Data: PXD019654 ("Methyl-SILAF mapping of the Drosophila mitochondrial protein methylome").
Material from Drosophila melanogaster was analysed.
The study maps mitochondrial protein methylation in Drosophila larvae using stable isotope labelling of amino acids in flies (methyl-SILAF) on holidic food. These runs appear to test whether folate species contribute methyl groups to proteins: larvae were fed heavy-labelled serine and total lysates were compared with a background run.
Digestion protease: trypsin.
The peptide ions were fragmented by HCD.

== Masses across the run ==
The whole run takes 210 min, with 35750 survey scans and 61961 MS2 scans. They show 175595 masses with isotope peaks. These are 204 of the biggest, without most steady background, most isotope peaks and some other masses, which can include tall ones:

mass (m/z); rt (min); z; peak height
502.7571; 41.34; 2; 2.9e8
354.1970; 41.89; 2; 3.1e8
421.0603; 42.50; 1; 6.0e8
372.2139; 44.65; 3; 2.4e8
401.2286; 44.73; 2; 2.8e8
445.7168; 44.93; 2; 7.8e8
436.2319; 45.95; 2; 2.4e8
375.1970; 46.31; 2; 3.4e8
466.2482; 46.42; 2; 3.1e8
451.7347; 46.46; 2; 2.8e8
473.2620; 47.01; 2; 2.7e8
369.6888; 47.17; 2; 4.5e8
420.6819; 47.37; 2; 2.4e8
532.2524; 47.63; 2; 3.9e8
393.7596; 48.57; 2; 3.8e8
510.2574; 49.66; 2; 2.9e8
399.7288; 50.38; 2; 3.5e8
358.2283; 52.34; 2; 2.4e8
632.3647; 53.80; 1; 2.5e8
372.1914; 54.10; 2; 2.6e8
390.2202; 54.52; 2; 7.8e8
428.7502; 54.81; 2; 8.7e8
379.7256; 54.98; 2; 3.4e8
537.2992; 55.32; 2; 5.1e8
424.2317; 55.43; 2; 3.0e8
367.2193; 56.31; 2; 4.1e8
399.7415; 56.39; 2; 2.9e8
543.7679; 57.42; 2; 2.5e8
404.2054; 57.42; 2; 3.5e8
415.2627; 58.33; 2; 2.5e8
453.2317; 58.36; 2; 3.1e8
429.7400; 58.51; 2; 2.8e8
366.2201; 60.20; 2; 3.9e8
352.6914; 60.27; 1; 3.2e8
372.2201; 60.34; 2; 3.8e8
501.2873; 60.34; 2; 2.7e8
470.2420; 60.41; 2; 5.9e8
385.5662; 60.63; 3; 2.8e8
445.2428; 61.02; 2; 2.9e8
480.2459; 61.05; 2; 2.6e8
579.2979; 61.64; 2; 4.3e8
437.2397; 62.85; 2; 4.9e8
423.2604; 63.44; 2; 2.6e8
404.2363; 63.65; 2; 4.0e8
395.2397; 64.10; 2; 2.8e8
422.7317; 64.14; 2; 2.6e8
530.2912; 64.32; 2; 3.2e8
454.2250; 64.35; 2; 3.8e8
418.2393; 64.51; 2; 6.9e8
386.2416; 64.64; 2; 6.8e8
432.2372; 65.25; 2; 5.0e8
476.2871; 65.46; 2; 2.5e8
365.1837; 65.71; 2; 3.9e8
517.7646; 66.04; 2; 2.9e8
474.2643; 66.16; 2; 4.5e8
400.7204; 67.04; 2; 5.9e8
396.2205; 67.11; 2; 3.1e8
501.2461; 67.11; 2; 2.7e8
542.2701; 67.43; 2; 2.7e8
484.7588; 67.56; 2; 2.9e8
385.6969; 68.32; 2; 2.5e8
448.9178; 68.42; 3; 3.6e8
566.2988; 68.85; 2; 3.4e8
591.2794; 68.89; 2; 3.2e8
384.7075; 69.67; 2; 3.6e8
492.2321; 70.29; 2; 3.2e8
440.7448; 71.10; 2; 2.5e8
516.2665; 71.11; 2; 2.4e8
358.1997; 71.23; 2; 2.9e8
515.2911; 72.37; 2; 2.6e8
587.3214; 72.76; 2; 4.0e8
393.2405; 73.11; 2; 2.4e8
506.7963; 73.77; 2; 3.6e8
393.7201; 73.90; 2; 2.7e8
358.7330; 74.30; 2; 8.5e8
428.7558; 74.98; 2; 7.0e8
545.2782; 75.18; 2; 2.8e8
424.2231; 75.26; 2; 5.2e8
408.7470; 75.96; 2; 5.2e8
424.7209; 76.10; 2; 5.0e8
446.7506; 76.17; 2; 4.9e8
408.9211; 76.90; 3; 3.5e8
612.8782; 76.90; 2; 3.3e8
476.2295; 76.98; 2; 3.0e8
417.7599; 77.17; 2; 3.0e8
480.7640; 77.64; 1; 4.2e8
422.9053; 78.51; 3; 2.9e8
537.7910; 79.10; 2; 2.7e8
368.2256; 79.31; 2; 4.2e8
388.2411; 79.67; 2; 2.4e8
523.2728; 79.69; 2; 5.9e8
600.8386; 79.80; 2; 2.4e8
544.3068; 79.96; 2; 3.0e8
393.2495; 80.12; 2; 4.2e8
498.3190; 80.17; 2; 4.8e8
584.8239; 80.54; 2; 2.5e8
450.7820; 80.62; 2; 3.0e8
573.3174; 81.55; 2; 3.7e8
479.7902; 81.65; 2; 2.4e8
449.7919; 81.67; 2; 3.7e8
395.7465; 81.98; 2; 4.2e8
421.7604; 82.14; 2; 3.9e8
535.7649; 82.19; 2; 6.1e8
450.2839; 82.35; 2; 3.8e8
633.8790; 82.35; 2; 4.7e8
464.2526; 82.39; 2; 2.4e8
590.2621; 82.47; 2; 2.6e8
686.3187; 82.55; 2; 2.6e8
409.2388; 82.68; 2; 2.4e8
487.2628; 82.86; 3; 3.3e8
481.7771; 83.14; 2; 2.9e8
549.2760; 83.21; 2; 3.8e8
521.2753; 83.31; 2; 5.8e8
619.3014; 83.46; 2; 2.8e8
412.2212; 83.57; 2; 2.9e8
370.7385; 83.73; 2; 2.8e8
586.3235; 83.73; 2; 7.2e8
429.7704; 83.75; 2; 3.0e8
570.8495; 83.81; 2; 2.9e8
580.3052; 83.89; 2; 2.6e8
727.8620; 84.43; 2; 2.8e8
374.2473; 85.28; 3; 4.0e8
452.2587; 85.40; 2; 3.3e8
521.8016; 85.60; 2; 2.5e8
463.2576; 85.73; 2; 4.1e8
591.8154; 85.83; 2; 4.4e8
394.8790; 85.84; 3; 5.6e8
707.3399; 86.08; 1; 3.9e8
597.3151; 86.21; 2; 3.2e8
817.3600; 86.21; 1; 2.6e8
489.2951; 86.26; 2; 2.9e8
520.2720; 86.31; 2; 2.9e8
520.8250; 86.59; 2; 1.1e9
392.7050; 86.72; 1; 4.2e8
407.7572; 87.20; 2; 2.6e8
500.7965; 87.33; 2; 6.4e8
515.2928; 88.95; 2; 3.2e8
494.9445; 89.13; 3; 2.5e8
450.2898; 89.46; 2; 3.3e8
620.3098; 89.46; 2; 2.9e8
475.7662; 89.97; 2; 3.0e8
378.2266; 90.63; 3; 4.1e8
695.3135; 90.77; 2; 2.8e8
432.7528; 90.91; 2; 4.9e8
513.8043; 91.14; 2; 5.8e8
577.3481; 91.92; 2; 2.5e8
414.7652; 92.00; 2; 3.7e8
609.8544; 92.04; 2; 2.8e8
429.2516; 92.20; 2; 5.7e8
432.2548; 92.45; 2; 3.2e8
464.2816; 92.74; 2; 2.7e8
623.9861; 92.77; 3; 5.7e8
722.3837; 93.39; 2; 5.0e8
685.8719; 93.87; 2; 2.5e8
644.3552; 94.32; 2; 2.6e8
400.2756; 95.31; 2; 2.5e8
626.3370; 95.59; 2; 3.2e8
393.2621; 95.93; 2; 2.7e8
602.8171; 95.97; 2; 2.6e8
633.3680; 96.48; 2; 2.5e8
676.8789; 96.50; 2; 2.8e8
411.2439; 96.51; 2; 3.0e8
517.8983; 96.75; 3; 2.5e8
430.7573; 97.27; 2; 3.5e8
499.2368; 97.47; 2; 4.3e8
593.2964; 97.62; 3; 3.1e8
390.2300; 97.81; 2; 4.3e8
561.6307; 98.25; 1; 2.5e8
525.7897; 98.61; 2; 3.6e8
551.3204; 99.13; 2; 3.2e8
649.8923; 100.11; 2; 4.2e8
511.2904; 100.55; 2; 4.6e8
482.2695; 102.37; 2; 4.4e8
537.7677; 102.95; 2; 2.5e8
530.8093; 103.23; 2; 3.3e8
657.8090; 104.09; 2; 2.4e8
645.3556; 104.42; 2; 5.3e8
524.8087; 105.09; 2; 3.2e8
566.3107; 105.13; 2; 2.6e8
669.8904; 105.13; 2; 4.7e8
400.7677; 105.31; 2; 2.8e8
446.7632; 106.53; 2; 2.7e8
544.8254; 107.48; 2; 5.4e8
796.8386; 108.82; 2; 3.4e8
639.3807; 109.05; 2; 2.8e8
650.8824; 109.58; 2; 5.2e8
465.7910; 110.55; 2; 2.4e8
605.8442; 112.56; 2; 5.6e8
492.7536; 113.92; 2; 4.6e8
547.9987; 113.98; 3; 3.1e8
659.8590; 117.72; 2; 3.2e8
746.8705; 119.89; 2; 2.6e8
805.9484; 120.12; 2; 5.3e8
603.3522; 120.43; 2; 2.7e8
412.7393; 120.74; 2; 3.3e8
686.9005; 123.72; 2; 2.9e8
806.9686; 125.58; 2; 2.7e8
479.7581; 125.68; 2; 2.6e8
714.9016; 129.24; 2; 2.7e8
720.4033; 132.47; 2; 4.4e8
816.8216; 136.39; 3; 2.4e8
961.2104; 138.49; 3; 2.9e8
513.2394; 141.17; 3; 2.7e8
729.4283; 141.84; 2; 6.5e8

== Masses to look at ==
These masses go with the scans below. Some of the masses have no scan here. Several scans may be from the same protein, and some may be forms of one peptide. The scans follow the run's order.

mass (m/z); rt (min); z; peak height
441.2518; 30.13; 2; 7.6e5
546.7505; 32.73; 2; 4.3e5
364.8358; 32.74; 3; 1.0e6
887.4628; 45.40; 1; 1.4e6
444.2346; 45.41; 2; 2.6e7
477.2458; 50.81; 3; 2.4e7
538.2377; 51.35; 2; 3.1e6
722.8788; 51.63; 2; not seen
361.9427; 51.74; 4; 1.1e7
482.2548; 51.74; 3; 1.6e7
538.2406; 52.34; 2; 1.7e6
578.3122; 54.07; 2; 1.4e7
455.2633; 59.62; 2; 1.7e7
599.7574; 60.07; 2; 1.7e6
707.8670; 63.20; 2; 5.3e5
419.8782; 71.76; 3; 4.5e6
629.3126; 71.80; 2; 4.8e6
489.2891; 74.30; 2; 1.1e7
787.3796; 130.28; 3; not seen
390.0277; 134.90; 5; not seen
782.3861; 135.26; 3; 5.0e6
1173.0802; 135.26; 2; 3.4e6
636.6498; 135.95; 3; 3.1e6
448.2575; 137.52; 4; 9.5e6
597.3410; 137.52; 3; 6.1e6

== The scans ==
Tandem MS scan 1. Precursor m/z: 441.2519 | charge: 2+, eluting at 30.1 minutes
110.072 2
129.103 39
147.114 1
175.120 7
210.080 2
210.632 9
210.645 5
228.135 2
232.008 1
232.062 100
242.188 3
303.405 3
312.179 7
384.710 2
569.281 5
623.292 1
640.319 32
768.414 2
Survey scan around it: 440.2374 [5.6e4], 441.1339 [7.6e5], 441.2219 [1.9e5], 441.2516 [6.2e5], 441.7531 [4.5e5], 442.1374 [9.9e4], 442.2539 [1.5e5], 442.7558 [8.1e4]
Fragment matches: 175.120 is y1, 312.179 is y2, 569.281 is y4, 640.319 is y5, 768.414 is y6, 384.710 is y6++, 242.188 is b2, 623.292 is y5-NH3, 110.072 is imm. H
Best candidate: LKAQEHR - fairly confident, 95%
Source protein: ATPase family AAA domain-containing protein 3A homolog (bor, Q9VEX6)

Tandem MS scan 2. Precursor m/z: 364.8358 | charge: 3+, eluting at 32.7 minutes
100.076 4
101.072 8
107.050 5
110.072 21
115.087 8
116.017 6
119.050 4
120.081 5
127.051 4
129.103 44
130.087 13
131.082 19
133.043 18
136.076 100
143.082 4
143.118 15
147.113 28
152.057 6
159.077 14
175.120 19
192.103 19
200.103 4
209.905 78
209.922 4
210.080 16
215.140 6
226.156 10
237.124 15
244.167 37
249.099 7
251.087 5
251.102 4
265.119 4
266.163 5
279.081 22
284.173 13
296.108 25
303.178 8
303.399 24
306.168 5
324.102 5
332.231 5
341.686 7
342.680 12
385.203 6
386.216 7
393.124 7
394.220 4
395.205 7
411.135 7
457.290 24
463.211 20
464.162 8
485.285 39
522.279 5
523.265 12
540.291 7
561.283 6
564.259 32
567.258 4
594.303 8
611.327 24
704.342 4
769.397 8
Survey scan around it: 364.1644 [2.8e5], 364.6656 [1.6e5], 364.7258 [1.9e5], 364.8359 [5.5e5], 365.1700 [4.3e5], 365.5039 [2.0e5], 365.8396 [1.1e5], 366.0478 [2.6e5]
Fragment matches: 147.113 is y1, 284.173 is y2, 540.291 is y4, 611.327 is y5, 306.168 is y5++, 341.686 is y6++, 769.397 is y7, 385.203 is y7++, 324.102 is b2, 411.135 is b3, 129.103 is y1-H2O, 130.087 is y1-NH3, 266.163 is y2-H2O, 394.220 is y3-H2O, 395.205 is y3-NH3, 522.279 is y4-H2O, 523.265 is y4-NH3, 594.303 is y5-NH3, 393.124 is b3-H2O, 464.162 is b4-H2O, 133.043 is a1, 296.108 is a2, 101.072 is imm. Q, 110.072 is imm. H, 136.076 is imm. Y
Best candidate: C[Carbamidomethyl]YSAAQQHK - confident, 99%
Source protein: ATPase family AAA domain-containing protein 3A homolog (bor, Q9VEX6)

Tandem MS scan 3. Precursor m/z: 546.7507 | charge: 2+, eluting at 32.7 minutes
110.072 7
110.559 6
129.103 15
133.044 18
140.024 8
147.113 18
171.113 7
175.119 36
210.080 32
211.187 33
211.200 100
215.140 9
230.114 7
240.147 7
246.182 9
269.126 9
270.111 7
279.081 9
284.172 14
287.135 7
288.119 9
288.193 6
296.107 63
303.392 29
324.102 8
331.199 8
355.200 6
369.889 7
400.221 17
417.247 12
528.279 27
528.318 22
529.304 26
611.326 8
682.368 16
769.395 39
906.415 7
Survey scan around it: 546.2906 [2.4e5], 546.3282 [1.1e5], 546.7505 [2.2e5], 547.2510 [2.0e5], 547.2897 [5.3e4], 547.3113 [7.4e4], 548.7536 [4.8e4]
The same neutral mass as scan 2, at another charge and at about the same time. Recurring here: that scan's b2, y1, y2, y5 and y7.
Fragment matches: 147.113 is y1, 284.172 is y2, 611.326 is y5, 682.368 is y6, 769.395 is y7, 324.102 is b2, 129.103 is y1-H2O, 133.044 is a1, 296.107 is a2, 230.114 is internal SAA, 110.072 is imm. H
Best candidate: C[Carbamidomethyl]YSAAQQHK - confident, 99%
Source protein: ATPase family AAA domain-containing protein 3A homolog (bor, Q9VEX6)

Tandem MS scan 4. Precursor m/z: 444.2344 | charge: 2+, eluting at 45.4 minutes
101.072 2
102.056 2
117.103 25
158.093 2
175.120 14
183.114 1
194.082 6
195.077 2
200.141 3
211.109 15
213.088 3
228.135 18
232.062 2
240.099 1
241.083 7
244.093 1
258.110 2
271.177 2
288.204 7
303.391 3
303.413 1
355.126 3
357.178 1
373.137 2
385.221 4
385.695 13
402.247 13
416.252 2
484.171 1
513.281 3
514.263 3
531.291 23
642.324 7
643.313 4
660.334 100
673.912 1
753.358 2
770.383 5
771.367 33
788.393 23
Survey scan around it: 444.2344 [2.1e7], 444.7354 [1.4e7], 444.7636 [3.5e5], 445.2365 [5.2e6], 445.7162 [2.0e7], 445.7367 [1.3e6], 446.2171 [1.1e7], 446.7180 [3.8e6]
Fragment matches: 175.120 is y1, 288.204 is y2, 402.247 is y3, 531.291 is y4, 660.334 is y5, 788.393 is y6, 228.135 is b2, 357.178 is b3, 158.093 is y1-NH3, 271.177 is y2-NH3, 385.221 is y3-NH3, 513.281 is y4-H2O, 514.263 is y4-NH3, 642.324 is y5-H2O, 643.313 is y5-NH3, 770.383 is y6-H2O, 771.367 is y6-NH3, 385.695 is y6-H2O++, 211.109 is b2-NH3, 200.141 is a2, 240.099 is internal QE-H2O, 244.093 is internal EN, 258.110 is internal QE, 355.126 is internal EEN-H2O, 373.137 is internal EEN, 101.072 is imm. Q, 102.056 is imm. E
Best candidate: VQEENLR - confident, 99%
Source protein: ATPase family AAA domain-containing protein 3A homolog (bor, Q9VEX6)

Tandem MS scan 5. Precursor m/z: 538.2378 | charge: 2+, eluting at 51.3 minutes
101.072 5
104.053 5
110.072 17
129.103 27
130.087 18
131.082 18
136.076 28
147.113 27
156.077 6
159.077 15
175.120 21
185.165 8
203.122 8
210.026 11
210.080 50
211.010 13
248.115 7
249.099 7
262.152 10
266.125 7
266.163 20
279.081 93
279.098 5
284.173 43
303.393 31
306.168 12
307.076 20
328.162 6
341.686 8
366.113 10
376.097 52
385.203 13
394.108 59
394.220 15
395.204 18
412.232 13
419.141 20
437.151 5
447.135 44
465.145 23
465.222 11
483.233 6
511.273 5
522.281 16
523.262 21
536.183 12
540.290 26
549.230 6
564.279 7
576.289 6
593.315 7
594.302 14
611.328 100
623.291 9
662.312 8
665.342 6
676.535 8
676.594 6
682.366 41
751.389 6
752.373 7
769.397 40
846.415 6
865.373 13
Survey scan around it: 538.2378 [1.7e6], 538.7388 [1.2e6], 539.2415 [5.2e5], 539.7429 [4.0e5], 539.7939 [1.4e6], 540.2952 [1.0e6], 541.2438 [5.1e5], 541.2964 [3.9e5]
Against scan 2, the neutral mass is about 17.02 Da lighter. Recurring here: that scan's y1, y2, y4, y5, y5++, y6++, y7 and y7++. Shifted by that mass: that scan's b2 to 307.076, b3 to 394.108.
Fragment matches: 147.113 is y1, 284.173 is y2, 412.232 is y3, 540.290 is y4, 611.328 is y5, 306.168 is y5++, 682.366 is y6, 341.686 is y6++, 769.397 is y7, 385.203 is y7++, 307.076 is b2, 394.108 is b3, 465.145 is b4, 536.183 is b5, 129.103 is y1-H2O, 130.087 is y1-NH3, 266.163 is y2-H2O, 394.220 is y3-H2O, 395.204 is y3-NH3, 522.281 is y4-H2O, 523.262 is y4-NH3, 594.302 is y5-NH3, 665.342 is y6-NH3, 751.389 is y7-H2O, 752.373 is y7-NH3, 376.097 is b3-H2O, 447.135 is b4-H2O, 279.081 is a2, 366.113 is a3, 437.151 is a4, 131.082 is internal SA-CO, 159.077 is internal SA, 266.125 is internal QH, 328.162 is internal AQQ, 465.222 is internal AQQH, 101.072 is imm. Q, 110.072 is imm. H, 136.076 is imm. Y
Best candidate: C[Pyro-carbamidomethyl]YSAAQQHK - leaning, 75%
Source protein: ATPase family AAA domain-containing protein 3A homolog (bor, Q9VEX6), if the peptide is right

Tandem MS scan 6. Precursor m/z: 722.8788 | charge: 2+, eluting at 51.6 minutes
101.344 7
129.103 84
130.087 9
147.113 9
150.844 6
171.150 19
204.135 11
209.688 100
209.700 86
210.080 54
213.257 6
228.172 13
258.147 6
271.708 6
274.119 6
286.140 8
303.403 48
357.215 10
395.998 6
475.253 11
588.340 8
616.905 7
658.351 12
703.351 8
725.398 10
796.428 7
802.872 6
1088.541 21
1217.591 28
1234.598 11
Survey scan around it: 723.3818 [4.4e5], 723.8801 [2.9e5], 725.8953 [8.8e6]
Fragment matches: 147.113 is y1, 475.253 is y4, 588.340 is y5, 725.398 is y6, 796.428 is y7, 1088.541 is y9, 1217.591 is y10, 228.172 is b2, 357.215 is b3, 129.103 is y1-H2O, 130.087 is y1-NH3
Best candidate: VKEYEAHIEQAK - confident, 99%
Source protein: ATPase family AAA domain-containing protein 3A homolog (bor, Q9VEX6)

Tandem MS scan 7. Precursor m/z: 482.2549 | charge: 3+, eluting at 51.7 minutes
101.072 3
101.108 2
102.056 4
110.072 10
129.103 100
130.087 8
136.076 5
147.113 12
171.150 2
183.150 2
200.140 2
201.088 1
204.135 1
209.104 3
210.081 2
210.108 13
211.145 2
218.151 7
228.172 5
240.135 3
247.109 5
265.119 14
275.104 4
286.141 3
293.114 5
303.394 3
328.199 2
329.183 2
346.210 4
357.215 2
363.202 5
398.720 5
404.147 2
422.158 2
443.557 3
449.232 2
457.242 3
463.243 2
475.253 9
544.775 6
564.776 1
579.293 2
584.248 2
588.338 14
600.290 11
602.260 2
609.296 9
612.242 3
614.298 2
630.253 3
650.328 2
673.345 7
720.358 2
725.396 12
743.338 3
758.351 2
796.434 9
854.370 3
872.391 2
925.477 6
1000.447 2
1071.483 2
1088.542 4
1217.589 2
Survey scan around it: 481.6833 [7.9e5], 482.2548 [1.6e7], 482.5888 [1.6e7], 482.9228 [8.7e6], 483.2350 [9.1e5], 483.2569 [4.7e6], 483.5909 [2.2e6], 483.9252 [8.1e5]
Same neutral mass as scan 6, in a different charge state and at about the same time. Recurring here: that scan's b3, y1, y4, y5, y6, y7, y9 and y10.
Fragment matches: 147.113 is y1, 218.151 is y2, 346.210 is y3, 475.253 is y4, 588.338 is y5, 725.396 is y6, 363.202 is y6++, 796.434 is y7, 398.720 is y7++, 925.477 is y8, 463.243 is y8++, 1088.542 is y9, 544.775 is y9++, 1217.589 is y10, 609.296 is y10++, 673.345 is y11++, 449.232 is y11+++, 228.172 is b2, 357.215 is b3, 720.358 is b6, 129.103 is y1-H2O, 130.087 is y1-NH3, 200.140 is y2-H2O, 328.199 is y3-H2O, 329.183 is y3-NH3, 457.242 is y4-H2O, 600.290 is y10-H2O++, 211.145 is b2-NH3, 201.088 is internal EA, 209.104 is internal AH, 265.119 is internal EY-CO, 275.104 is internal EY-H2O, 293.114 is internal EY, 404.147 is internal EYE-H2O, 422.158 is internal EYE, 101.072 is imm. Q, 101.108 is imm. K, 102.056 is imm. E, 110.072 is imm. H, 136.076 is imm. Y
Best candidate: VKEYEAHIEQAK - confident, 99%
Source protein: ATPase family AAA domain-containing protein 3A homolog (bor, Q9VEX6)

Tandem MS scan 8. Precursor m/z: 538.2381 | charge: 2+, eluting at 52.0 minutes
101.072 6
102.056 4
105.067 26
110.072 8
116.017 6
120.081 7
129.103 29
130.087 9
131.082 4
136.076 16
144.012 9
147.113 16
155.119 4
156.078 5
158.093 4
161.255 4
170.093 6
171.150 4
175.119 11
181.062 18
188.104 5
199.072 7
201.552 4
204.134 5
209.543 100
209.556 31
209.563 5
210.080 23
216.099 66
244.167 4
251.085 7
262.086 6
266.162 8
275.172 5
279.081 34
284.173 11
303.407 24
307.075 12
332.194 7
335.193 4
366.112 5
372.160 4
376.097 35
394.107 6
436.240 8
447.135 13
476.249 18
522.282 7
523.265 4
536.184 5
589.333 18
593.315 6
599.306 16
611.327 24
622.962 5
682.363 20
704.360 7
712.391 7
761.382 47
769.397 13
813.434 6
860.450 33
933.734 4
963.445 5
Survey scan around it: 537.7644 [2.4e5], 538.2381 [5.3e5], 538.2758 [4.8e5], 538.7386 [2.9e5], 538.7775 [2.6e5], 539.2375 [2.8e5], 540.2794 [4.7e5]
Relative to scan 2, this peptide measures about 17.02 Da lighter. Recurring here: scan 2's y1, y2, y5 and y7. Shifted by that mass: that scan's b2 to 307.075, b3 to 394.107.
Fragment matches: 147.113 is y1, 284.173 is y2, 611.327 is y5, 682.363 is y6, 769.397 is y7, 307.075 is b2, 394.107 is b3, 536.184 is b5, 129.103 is y1-H2O, 130.087 is y1-NH3, 266.162 is y2-H2O, 522.282 is y4-H2O, 523.265 is y4-NH3, 376.097 is b3-H2O, 447.135 is b4-H2O, 116.017 is a1, 279.081 is a2, 366.112 is a3, 101.072 is imm. Q, 110.072 is imm. H, 136.076 is imm. Y
Best candidate: C[Pyro-carbamidomethyl]YSAAQQHK - leaning, 75%
Source protein: ATPase family AAA domain-containing protein 3A homolog (bor, Q9VEX6), if the peptide is right

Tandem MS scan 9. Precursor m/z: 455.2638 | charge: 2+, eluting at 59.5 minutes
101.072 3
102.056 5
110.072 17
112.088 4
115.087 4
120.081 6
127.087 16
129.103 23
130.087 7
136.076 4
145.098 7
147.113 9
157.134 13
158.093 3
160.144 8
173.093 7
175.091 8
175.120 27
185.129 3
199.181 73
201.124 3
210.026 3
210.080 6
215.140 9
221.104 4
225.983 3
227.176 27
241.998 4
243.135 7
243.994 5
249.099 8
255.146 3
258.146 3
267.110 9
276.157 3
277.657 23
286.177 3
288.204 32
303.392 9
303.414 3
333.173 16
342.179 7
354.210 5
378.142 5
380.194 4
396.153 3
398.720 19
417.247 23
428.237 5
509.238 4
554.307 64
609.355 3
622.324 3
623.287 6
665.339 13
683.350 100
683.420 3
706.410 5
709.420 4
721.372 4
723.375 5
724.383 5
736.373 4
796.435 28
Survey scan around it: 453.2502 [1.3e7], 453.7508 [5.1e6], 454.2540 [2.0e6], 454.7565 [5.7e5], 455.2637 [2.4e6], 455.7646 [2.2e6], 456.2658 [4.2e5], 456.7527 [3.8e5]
Fragment matches: 175.120 is y1, 288.204 is y2, 417.247 is y3, 554.307 is y4, 277.657 is y4++, 683.350 is y5, 342.179 is y5++, 796.435 is y6, 398.720 is y6++, 227.176 is b2, 622.324 is b5, 158.093 is y1-NH3, 665.339 is y5-H2O, 333.173 is y5-H2O++, 199.181 is a2, 215.140 is internal LE-CO, 243.135 is internal LE, 249.099 is internal EH-H2O, 267.110 is internal EH, 378.142 is internal EHE-H2O, 380.194 is internal LEH, 396.153 is internal EHE, 509.238 is internal LEHE, 102.056 is imm. E, 110.072 is imm. H, 112.088 is imm. R-NH3
Best candidate: LLEHELR - confident, 99%
Source protein: ATPase family AAA domain-containing protein 3A homolog (bor, Q9VEX6)

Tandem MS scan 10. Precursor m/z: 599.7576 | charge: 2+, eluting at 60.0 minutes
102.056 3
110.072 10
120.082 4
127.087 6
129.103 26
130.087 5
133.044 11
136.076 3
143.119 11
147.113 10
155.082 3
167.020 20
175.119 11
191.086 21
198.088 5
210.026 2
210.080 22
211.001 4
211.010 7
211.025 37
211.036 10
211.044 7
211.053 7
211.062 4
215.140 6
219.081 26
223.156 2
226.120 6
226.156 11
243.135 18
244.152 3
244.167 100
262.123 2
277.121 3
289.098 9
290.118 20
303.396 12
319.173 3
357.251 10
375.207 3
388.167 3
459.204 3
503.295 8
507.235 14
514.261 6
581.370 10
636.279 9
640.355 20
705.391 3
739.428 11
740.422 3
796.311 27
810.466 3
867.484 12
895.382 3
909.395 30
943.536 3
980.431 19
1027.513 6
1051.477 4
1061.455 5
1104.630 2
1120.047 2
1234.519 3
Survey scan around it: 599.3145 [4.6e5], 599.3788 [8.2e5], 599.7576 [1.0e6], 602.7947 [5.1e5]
Fragment matches: 175.119 is y1, 319.173 is y3, 507.235 is y5, 636.279 is y6, 796.311 is y7, 909.395 is y8, 980.431 is y9, 1051.477 is y10, 219.081 is b2, 290.118 is b3, 155.082 is b2-CH4SO, 226.120 is b3-CH4SO, 191.086 is a2, 262.123 is a3, 102.056 is imm. E, 133.044 is imm. C(cam)
Best candidate: M[Oxidation]AALC[Carbamidomethyl]EGMSGR - confident, 99%
Source protein: ATPase family AAA domain-containing protein 3A homolog (bor, Q9VEX6)
Another precursor seems to contribute: GLC[Carbamidomethyl]GAVHTGVAR (2+), giving 388.167 is b4, 459.204 is b5, 503.295 is y5, 640.355 is y6, 739.428 is y7, 810.466 is y8, 867.484 is y9, 1027.513 is y10

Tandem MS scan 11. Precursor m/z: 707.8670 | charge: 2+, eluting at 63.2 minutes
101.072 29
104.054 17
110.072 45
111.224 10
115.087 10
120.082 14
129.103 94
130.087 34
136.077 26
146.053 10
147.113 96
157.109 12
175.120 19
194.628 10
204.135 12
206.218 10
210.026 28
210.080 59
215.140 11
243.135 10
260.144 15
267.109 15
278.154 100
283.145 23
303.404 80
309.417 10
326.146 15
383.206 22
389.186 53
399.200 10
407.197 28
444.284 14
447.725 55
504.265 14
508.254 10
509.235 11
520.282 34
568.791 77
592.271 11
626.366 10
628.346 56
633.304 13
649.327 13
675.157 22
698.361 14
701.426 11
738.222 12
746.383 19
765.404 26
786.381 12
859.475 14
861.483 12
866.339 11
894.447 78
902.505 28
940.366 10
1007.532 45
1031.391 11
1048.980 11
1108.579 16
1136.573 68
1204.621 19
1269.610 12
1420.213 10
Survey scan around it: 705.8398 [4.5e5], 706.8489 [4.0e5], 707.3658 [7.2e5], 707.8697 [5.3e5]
Fragment matches: 147.113 is y1, 278.154 is y2, 407.197 is y3, 520.282 is y4, 649.327 is y5, 786.381 is y6, 628.346 is b5, 765.404 is b6, 383.206 is b6++, 894.447 is b7, 447.725 is b7++, 1007.532 is b8, 504.265 is b8++, 1136.573 is b9, 568.791 is b9++, 129.103 is y1-H2O, 130.087 is y1-NH3, 260.144 is y2-H2O, 389.186 is y3-H2O, 1108.579 is a9, 698.361 is parent-H2O++, 215.140 is internal TI, 243.135 is internal IE, 267.109 is internal EH, 509.235 is internal IEHE, 101.072 is imm. Q, 104.054 is imm. M, 110.072 is imm. H
Best candidate: RQTIEHEIEMK picked at isotope +1 - confident, 99%
Source protein: ATPase family AAA domain-containing protein 3A homolog (bor, Q9VEX6)

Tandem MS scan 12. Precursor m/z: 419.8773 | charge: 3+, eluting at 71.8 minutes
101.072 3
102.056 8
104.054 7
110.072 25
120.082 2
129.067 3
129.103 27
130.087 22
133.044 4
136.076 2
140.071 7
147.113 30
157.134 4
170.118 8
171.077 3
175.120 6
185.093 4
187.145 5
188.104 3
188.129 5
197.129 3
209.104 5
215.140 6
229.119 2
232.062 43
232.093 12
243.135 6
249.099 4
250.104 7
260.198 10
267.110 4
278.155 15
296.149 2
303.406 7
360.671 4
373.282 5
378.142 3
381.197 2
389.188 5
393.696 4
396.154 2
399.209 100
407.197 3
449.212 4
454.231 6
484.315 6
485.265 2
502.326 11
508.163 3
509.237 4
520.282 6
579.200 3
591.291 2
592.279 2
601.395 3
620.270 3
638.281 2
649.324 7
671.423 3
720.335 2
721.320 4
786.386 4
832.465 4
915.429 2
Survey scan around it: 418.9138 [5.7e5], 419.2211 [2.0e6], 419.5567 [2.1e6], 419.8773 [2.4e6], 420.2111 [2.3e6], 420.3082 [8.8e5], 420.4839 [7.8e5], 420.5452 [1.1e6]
Fragment matches: 147.113 is y1, 278.155 is y2, 407.197 is y3, 520.282 is y4, 649.324 is y5, 786.386 is y6, 393.696 is y6++, 915.429 is y7, 129.103 is y1-H2O, 130.087 is y1-NH3, 389.188 is y3-H2O, 449.212 is y7-H2O++, 454.231 is b4-H2O, 591.291 is b5-H2O, 592.279 is b5-NH3, 296.149 is b5-H2O++, 720.335 is b6-H2O, 721.320 is b6-NH3, 360.671 is b6-H2O++, 101.072 is a1, 378.142 is internal EHE-H2O, 396.154 is internal EHE, 509.237 is internal IEHE, 102.056 is imm. E, 104.054 is imm. M, 110.072 is imm. H
Best candidate: QTIEHEIEMK - confident, 99%
Source protein: ATPase family AAA domain-containing protein 3A homolog (bor, Q9VEX6)
Another precursor seems to contribute: NTAHC[Carbamidomethyl]AVEILK (3+), giving 260.198 is y2, 373.282 is y3, 502.326 is y4, 601.395 is y5, 832.465 is y7

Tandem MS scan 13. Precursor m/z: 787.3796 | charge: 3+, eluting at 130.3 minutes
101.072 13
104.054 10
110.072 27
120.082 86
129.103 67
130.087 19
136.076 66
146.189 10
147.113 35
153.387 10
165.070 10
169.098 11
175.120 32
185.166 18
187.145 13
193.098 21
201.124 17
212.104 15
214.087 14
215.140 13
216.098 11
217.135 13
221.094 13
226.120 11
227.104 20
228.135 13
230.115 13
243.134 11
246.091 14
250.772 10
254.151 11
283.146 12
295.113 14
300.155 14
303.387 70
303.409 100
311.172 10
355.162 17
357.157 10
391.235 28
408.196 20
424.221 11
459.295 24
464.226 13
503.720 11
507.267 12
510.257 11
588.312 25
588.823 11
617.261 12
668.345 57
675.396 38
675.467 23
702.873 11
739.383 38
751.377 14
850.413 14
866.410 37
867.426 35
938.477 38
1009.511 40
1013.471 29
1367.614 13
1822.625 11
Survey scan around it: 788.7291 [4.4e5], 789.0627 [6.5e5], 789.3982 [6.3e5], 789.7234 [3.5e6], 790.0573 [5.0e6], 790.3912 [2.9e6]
Fragment matches: 175.120 is y1, 588.312 is y5, 751.377 is y6, 866.410 is y7, 1013.471 is y8, 1367.614 is y11, 295.113 is b2, 408.196 is b3, 507.267 is b4, 355.162 is internal PEQ, 617.261 is internal PEQFD, 101.072 is imm. Q, 104.054 is imm. M, 120.082 is imm. F, 136.076 is imm. Y
Best candidate: FM[Oxidation]LVLASNTPEQFDYAINDR - fairly confident, 90%
Source protein: ATPase family AAA domain-containing protein 3A homolog (bor, Q9VEX6)

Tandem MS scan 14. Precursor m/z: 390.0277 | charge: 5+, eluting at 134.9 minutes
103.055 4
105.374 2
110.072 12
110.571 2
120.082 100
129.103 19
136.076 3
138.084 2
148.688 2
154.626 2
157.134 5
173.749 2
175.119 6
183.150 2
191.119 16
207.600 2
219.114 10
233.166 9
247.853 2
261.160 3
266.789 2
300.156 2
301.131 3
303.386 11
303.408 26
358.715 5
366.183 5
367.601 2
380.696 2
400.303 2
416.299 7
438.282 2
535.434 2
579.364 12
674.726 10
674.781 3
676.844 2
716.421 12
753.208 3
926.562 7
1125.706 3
Fragment matches: 175.119 is y1, 416.299 is y3, 579.364 is y4, 716.421 is y5, 358.715 is y5++, 926.562 is y7, 219.114 is b2, 366.183 is b3, 191.119 is a2, 233.166 is internal FL-CO, 261.160 is internal FL, 300.156 is internal LDA, 301.131 is internal HY, 110.072 is imm. H, 120.082 is imm. F, 136.076 is imm. Y
Best candidate: FAFLDALKNPLHYLKR - fairly confident, 90%
Source protein: ATPase family AAA domain-containing protein 3A homolog (bor, Q9VEX6)

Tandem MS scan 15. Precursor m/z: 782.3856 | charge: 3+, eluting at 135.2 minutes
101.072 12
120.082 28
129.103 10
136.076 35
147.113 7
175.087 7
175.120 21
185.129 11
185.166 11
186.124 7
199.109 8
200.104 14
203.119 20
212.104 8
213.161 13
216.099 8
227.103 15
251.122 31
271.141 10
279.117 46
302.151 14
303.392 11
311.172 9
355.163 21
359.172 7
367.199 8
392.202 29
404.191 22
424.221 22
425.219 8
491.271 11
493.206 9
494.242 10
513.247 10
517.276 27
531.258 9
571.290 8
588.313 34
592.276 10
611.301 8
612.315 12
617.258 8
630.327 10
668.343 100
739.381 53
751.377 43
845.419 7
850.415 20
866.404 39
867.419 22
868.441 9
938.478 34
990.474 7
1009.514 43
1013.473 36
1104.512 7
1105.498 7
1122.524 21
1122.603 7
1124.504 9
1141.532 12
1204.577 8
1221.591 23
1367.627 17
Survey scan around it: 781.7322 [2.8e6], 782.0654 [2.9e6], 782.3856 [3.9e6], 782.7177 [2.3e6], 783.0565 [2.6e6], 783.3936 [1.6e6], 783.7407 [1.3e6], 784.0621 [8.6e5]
Fragment matches: 175.120 is y1, 404.191 is y3, 517.276 is y4, 588.313 is y5, 751.377 is y6, 866.404 is y7, 1013.473 is y8, 1141.532 is y9, 1367.627 is y11, 279.117 is b2, 392.202 is b3, 491.271 is b4, 571.290 is y5-NH3, 1124.504 is y9-NH3, 251.122 is a2, 355.163 is internal PEQ, 617.258 is internal PEQFD, 101.072 is imm. Q, 120.082 is imm. F, 136.076 is imm. Y
Best candidate: FMLVLASNTPEQFDYAINDR picked at isotope +1 - fairly confident, 95%
Source protein: ATPase family AAA domain-containing protein 3A homolog (bor, Q9VEX6)

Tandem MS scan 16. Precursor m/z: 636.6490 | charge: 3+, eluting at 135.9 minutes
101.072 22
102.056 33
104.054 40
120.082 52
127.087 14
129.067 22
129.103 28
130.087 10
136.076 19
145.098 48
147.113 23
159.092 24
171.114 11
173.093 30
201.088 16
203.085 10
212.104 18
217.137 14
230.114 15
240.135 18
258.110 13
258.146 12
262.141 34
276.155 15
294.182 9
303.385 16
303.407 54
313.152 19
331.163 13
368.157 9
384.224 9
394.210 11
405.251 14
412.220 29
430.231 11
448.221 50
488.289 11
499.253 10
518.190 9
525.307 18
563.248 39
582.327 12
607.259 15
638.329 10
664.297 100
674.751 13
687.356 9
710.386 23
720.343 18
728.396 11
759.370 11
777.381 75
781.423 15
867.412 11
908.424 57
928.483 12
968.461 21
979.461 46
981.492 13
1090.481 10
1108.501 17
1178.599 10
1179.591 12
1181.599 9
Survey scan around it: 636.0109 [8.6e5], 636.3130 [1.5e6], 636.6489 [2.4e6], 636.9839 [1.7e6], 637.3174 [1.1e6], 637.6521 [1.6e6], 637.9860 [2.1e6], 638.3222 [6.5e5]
Fragment matches: 147.113 is y1, 262.141 is y2, 448.221 is y3, 563.248 is y4, 664.297 is y5, 777.381 is y6, 908.424 is y7, 979.461 is y8, 1108.501 is y9, 173.093 is b2, 230.114 is b3, 331.163 is b4, 430.231 is b5, 728.396 is b9, 928.483 is b11, 129.103 is y1-H2O, 130.087 is y1-NH3, 759.370 is y6-H2O, 212.104 is b3-H2O, 313.152 is b4-H2O, 412.220 is b5-H2O, 525.307 is b6-H2O, 582.327 is b7-H2O, 710.386 is b9-H2O, 781.423 is b10-H2O, 145.098 is a2, 101.072 is internal AG-CO, 129.067 is internal AG, 171.114 is internal IG, 201.088 is internal AE, 203.085 is internal AM, 240.135 is internal GTV-H2O, 258.110 is internal GAE, 258.146 is internal GTV, 518.190 is internal TDWD, 102.056 is imm. E, 104.054 is imm. M, 159.092 is imm. W
Best candidate: TAGTVIGAGAEAMLTDWDK picked at isotope +1 - confident, 99%
Source protein: ATPase family AAA domain-containing protein 3A homolog (bor, Q9VEX6)

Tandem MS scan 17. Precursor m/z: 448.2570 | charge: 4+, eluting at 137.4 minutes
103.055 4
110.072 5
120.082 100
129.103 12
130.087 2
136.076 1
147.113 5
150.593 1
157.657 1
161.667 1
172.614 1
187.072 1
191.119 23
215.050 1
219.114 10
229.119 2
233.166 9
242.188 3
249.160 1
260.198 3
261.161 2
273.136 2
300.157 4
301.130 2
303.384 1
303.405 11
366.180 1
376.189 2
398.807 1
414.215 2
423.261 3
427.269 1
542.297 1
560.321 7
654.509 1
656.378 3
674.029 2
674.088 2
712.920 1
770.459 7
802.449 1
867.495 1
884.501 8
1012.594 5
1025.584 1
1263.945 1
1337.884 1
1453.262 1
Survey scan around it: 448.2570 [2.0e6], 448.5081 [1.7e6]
Against scan 14, the neutral mass is about 156.10 Da lighter. The peaks in common include scan 14's b2 and b3. Moved by the same mass: that scan's y3 to 260.198 (y2 here), y4 to 423.261 (y3 here), y5 to 560.321 (y4 here), y7 to 770.459 (y6 here).
Fragment matches: 147.113 is y1, 260.198 is y2, 423.261 is y3, 560.321 is y4, 770.459 is y6, 884.501 is y7, 1012.594 is y8, 656.378 is y11++, 712.920 is y12++, 219.114 is b2, 366.180 is b3, 129.103 is y1-H2O, 130.087 is y1-NH3, 242.188 is y2-H2O, 191.119 is a2, 187.072 is internal DA, 229.119 is internal LD, 233.166 is internal FL-CO, 261.161 is internal FL, 273.136 is internal HY-CO, 300.157 is internal LDA, 301.130 is internal HY, 376.189 is internal FLD, 414.215 is internal LHY, 427.269 is internal ALKN, 110.072 is imm. H, 120.082 is imm. F, 136.076 is imm. Y
Best candidate: FAFLDALKNPLHYLK - confident, 99%
Source protein: ATPase family AAA domain-containing protein 3A homolog (bor, Q9VEX6)

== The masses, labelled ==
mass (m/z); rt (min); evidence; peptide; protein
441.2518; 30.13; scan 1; LKAQEHR; bor
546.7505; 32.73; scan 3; C[Carbamidomethyl]YSAAQQHK; bor
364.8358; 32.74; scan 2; C[Carbamidomethyl]YSAAQQHK; bor
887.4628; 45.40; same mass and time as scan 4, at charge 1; VQEENLR; bor
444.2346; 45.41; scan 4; VQEENLR; bor
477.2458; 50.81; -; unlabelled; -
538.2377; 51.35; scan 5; C[Pyro-carbamidomethyl]YSAAQQHK (uncertain); bor, if the peptide is right
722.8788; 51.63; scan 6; VKEYEAHIEQAK; bor
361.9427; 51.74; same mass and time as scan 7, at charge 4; VKEYEAHIEQAK; bor
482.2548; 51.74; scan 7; VKEYEAHIEQAK; bor
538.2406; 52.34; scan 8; C[Pyro-carbamidomethyl]YSAAQQHK (uncertain); bor, if the peptide is right
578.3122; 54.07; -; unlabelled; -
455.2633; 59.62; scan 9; LLEHELR; bor
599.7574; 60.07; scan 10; M[Oxidation]AALC[Carbamidomethyl]EGMSGR; bor
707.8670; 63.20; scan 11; RQTIEHEIEMK picked at isotope +1; bor
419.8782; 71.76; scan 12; QTIEHEIEMK; bor
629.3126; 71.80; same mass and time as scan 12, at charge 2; QTIEHEIEMK; bor
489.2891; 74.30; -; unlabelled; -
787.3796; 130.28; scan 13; FM[Oxidation]LVLASNTPEQFDYAINDR; bor
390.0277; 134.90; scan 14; FAFLDALKNPLHYLKR; bor
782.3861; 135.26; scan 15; FMLVLASNTPEQFDYAINDR picked at isotope +1; bor
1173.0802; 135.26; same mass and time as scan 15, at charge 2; FMLVLASNTPEQFDYAINDR picked at isotope +1; bor
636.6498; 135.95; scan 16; TAGTVIGAGAEAMLTDWDK picked at isotope +1; bor
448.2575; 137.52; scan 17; FAFLDALKNPLHYLK; bor
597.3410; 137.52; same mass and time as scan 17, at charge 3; FAFLDALKNPLHYLK; bor

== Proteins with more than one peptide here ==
- Scans 1, 2, 3, 4, 6, 7, 9, 10, 11, 12, 13, 14, 15, 16 and 17: 12 peptides of ATPase family AAA domain-containing protein 3A homolog (bor, Q9VEX6). These scans cover residues 99-110, 157-163, 177-187, 194-200, 219-225, 234-252, 297-312, 453-472, 524-534 and 564-572 of its 604 residues. Scans 5 and 8 may belong here too.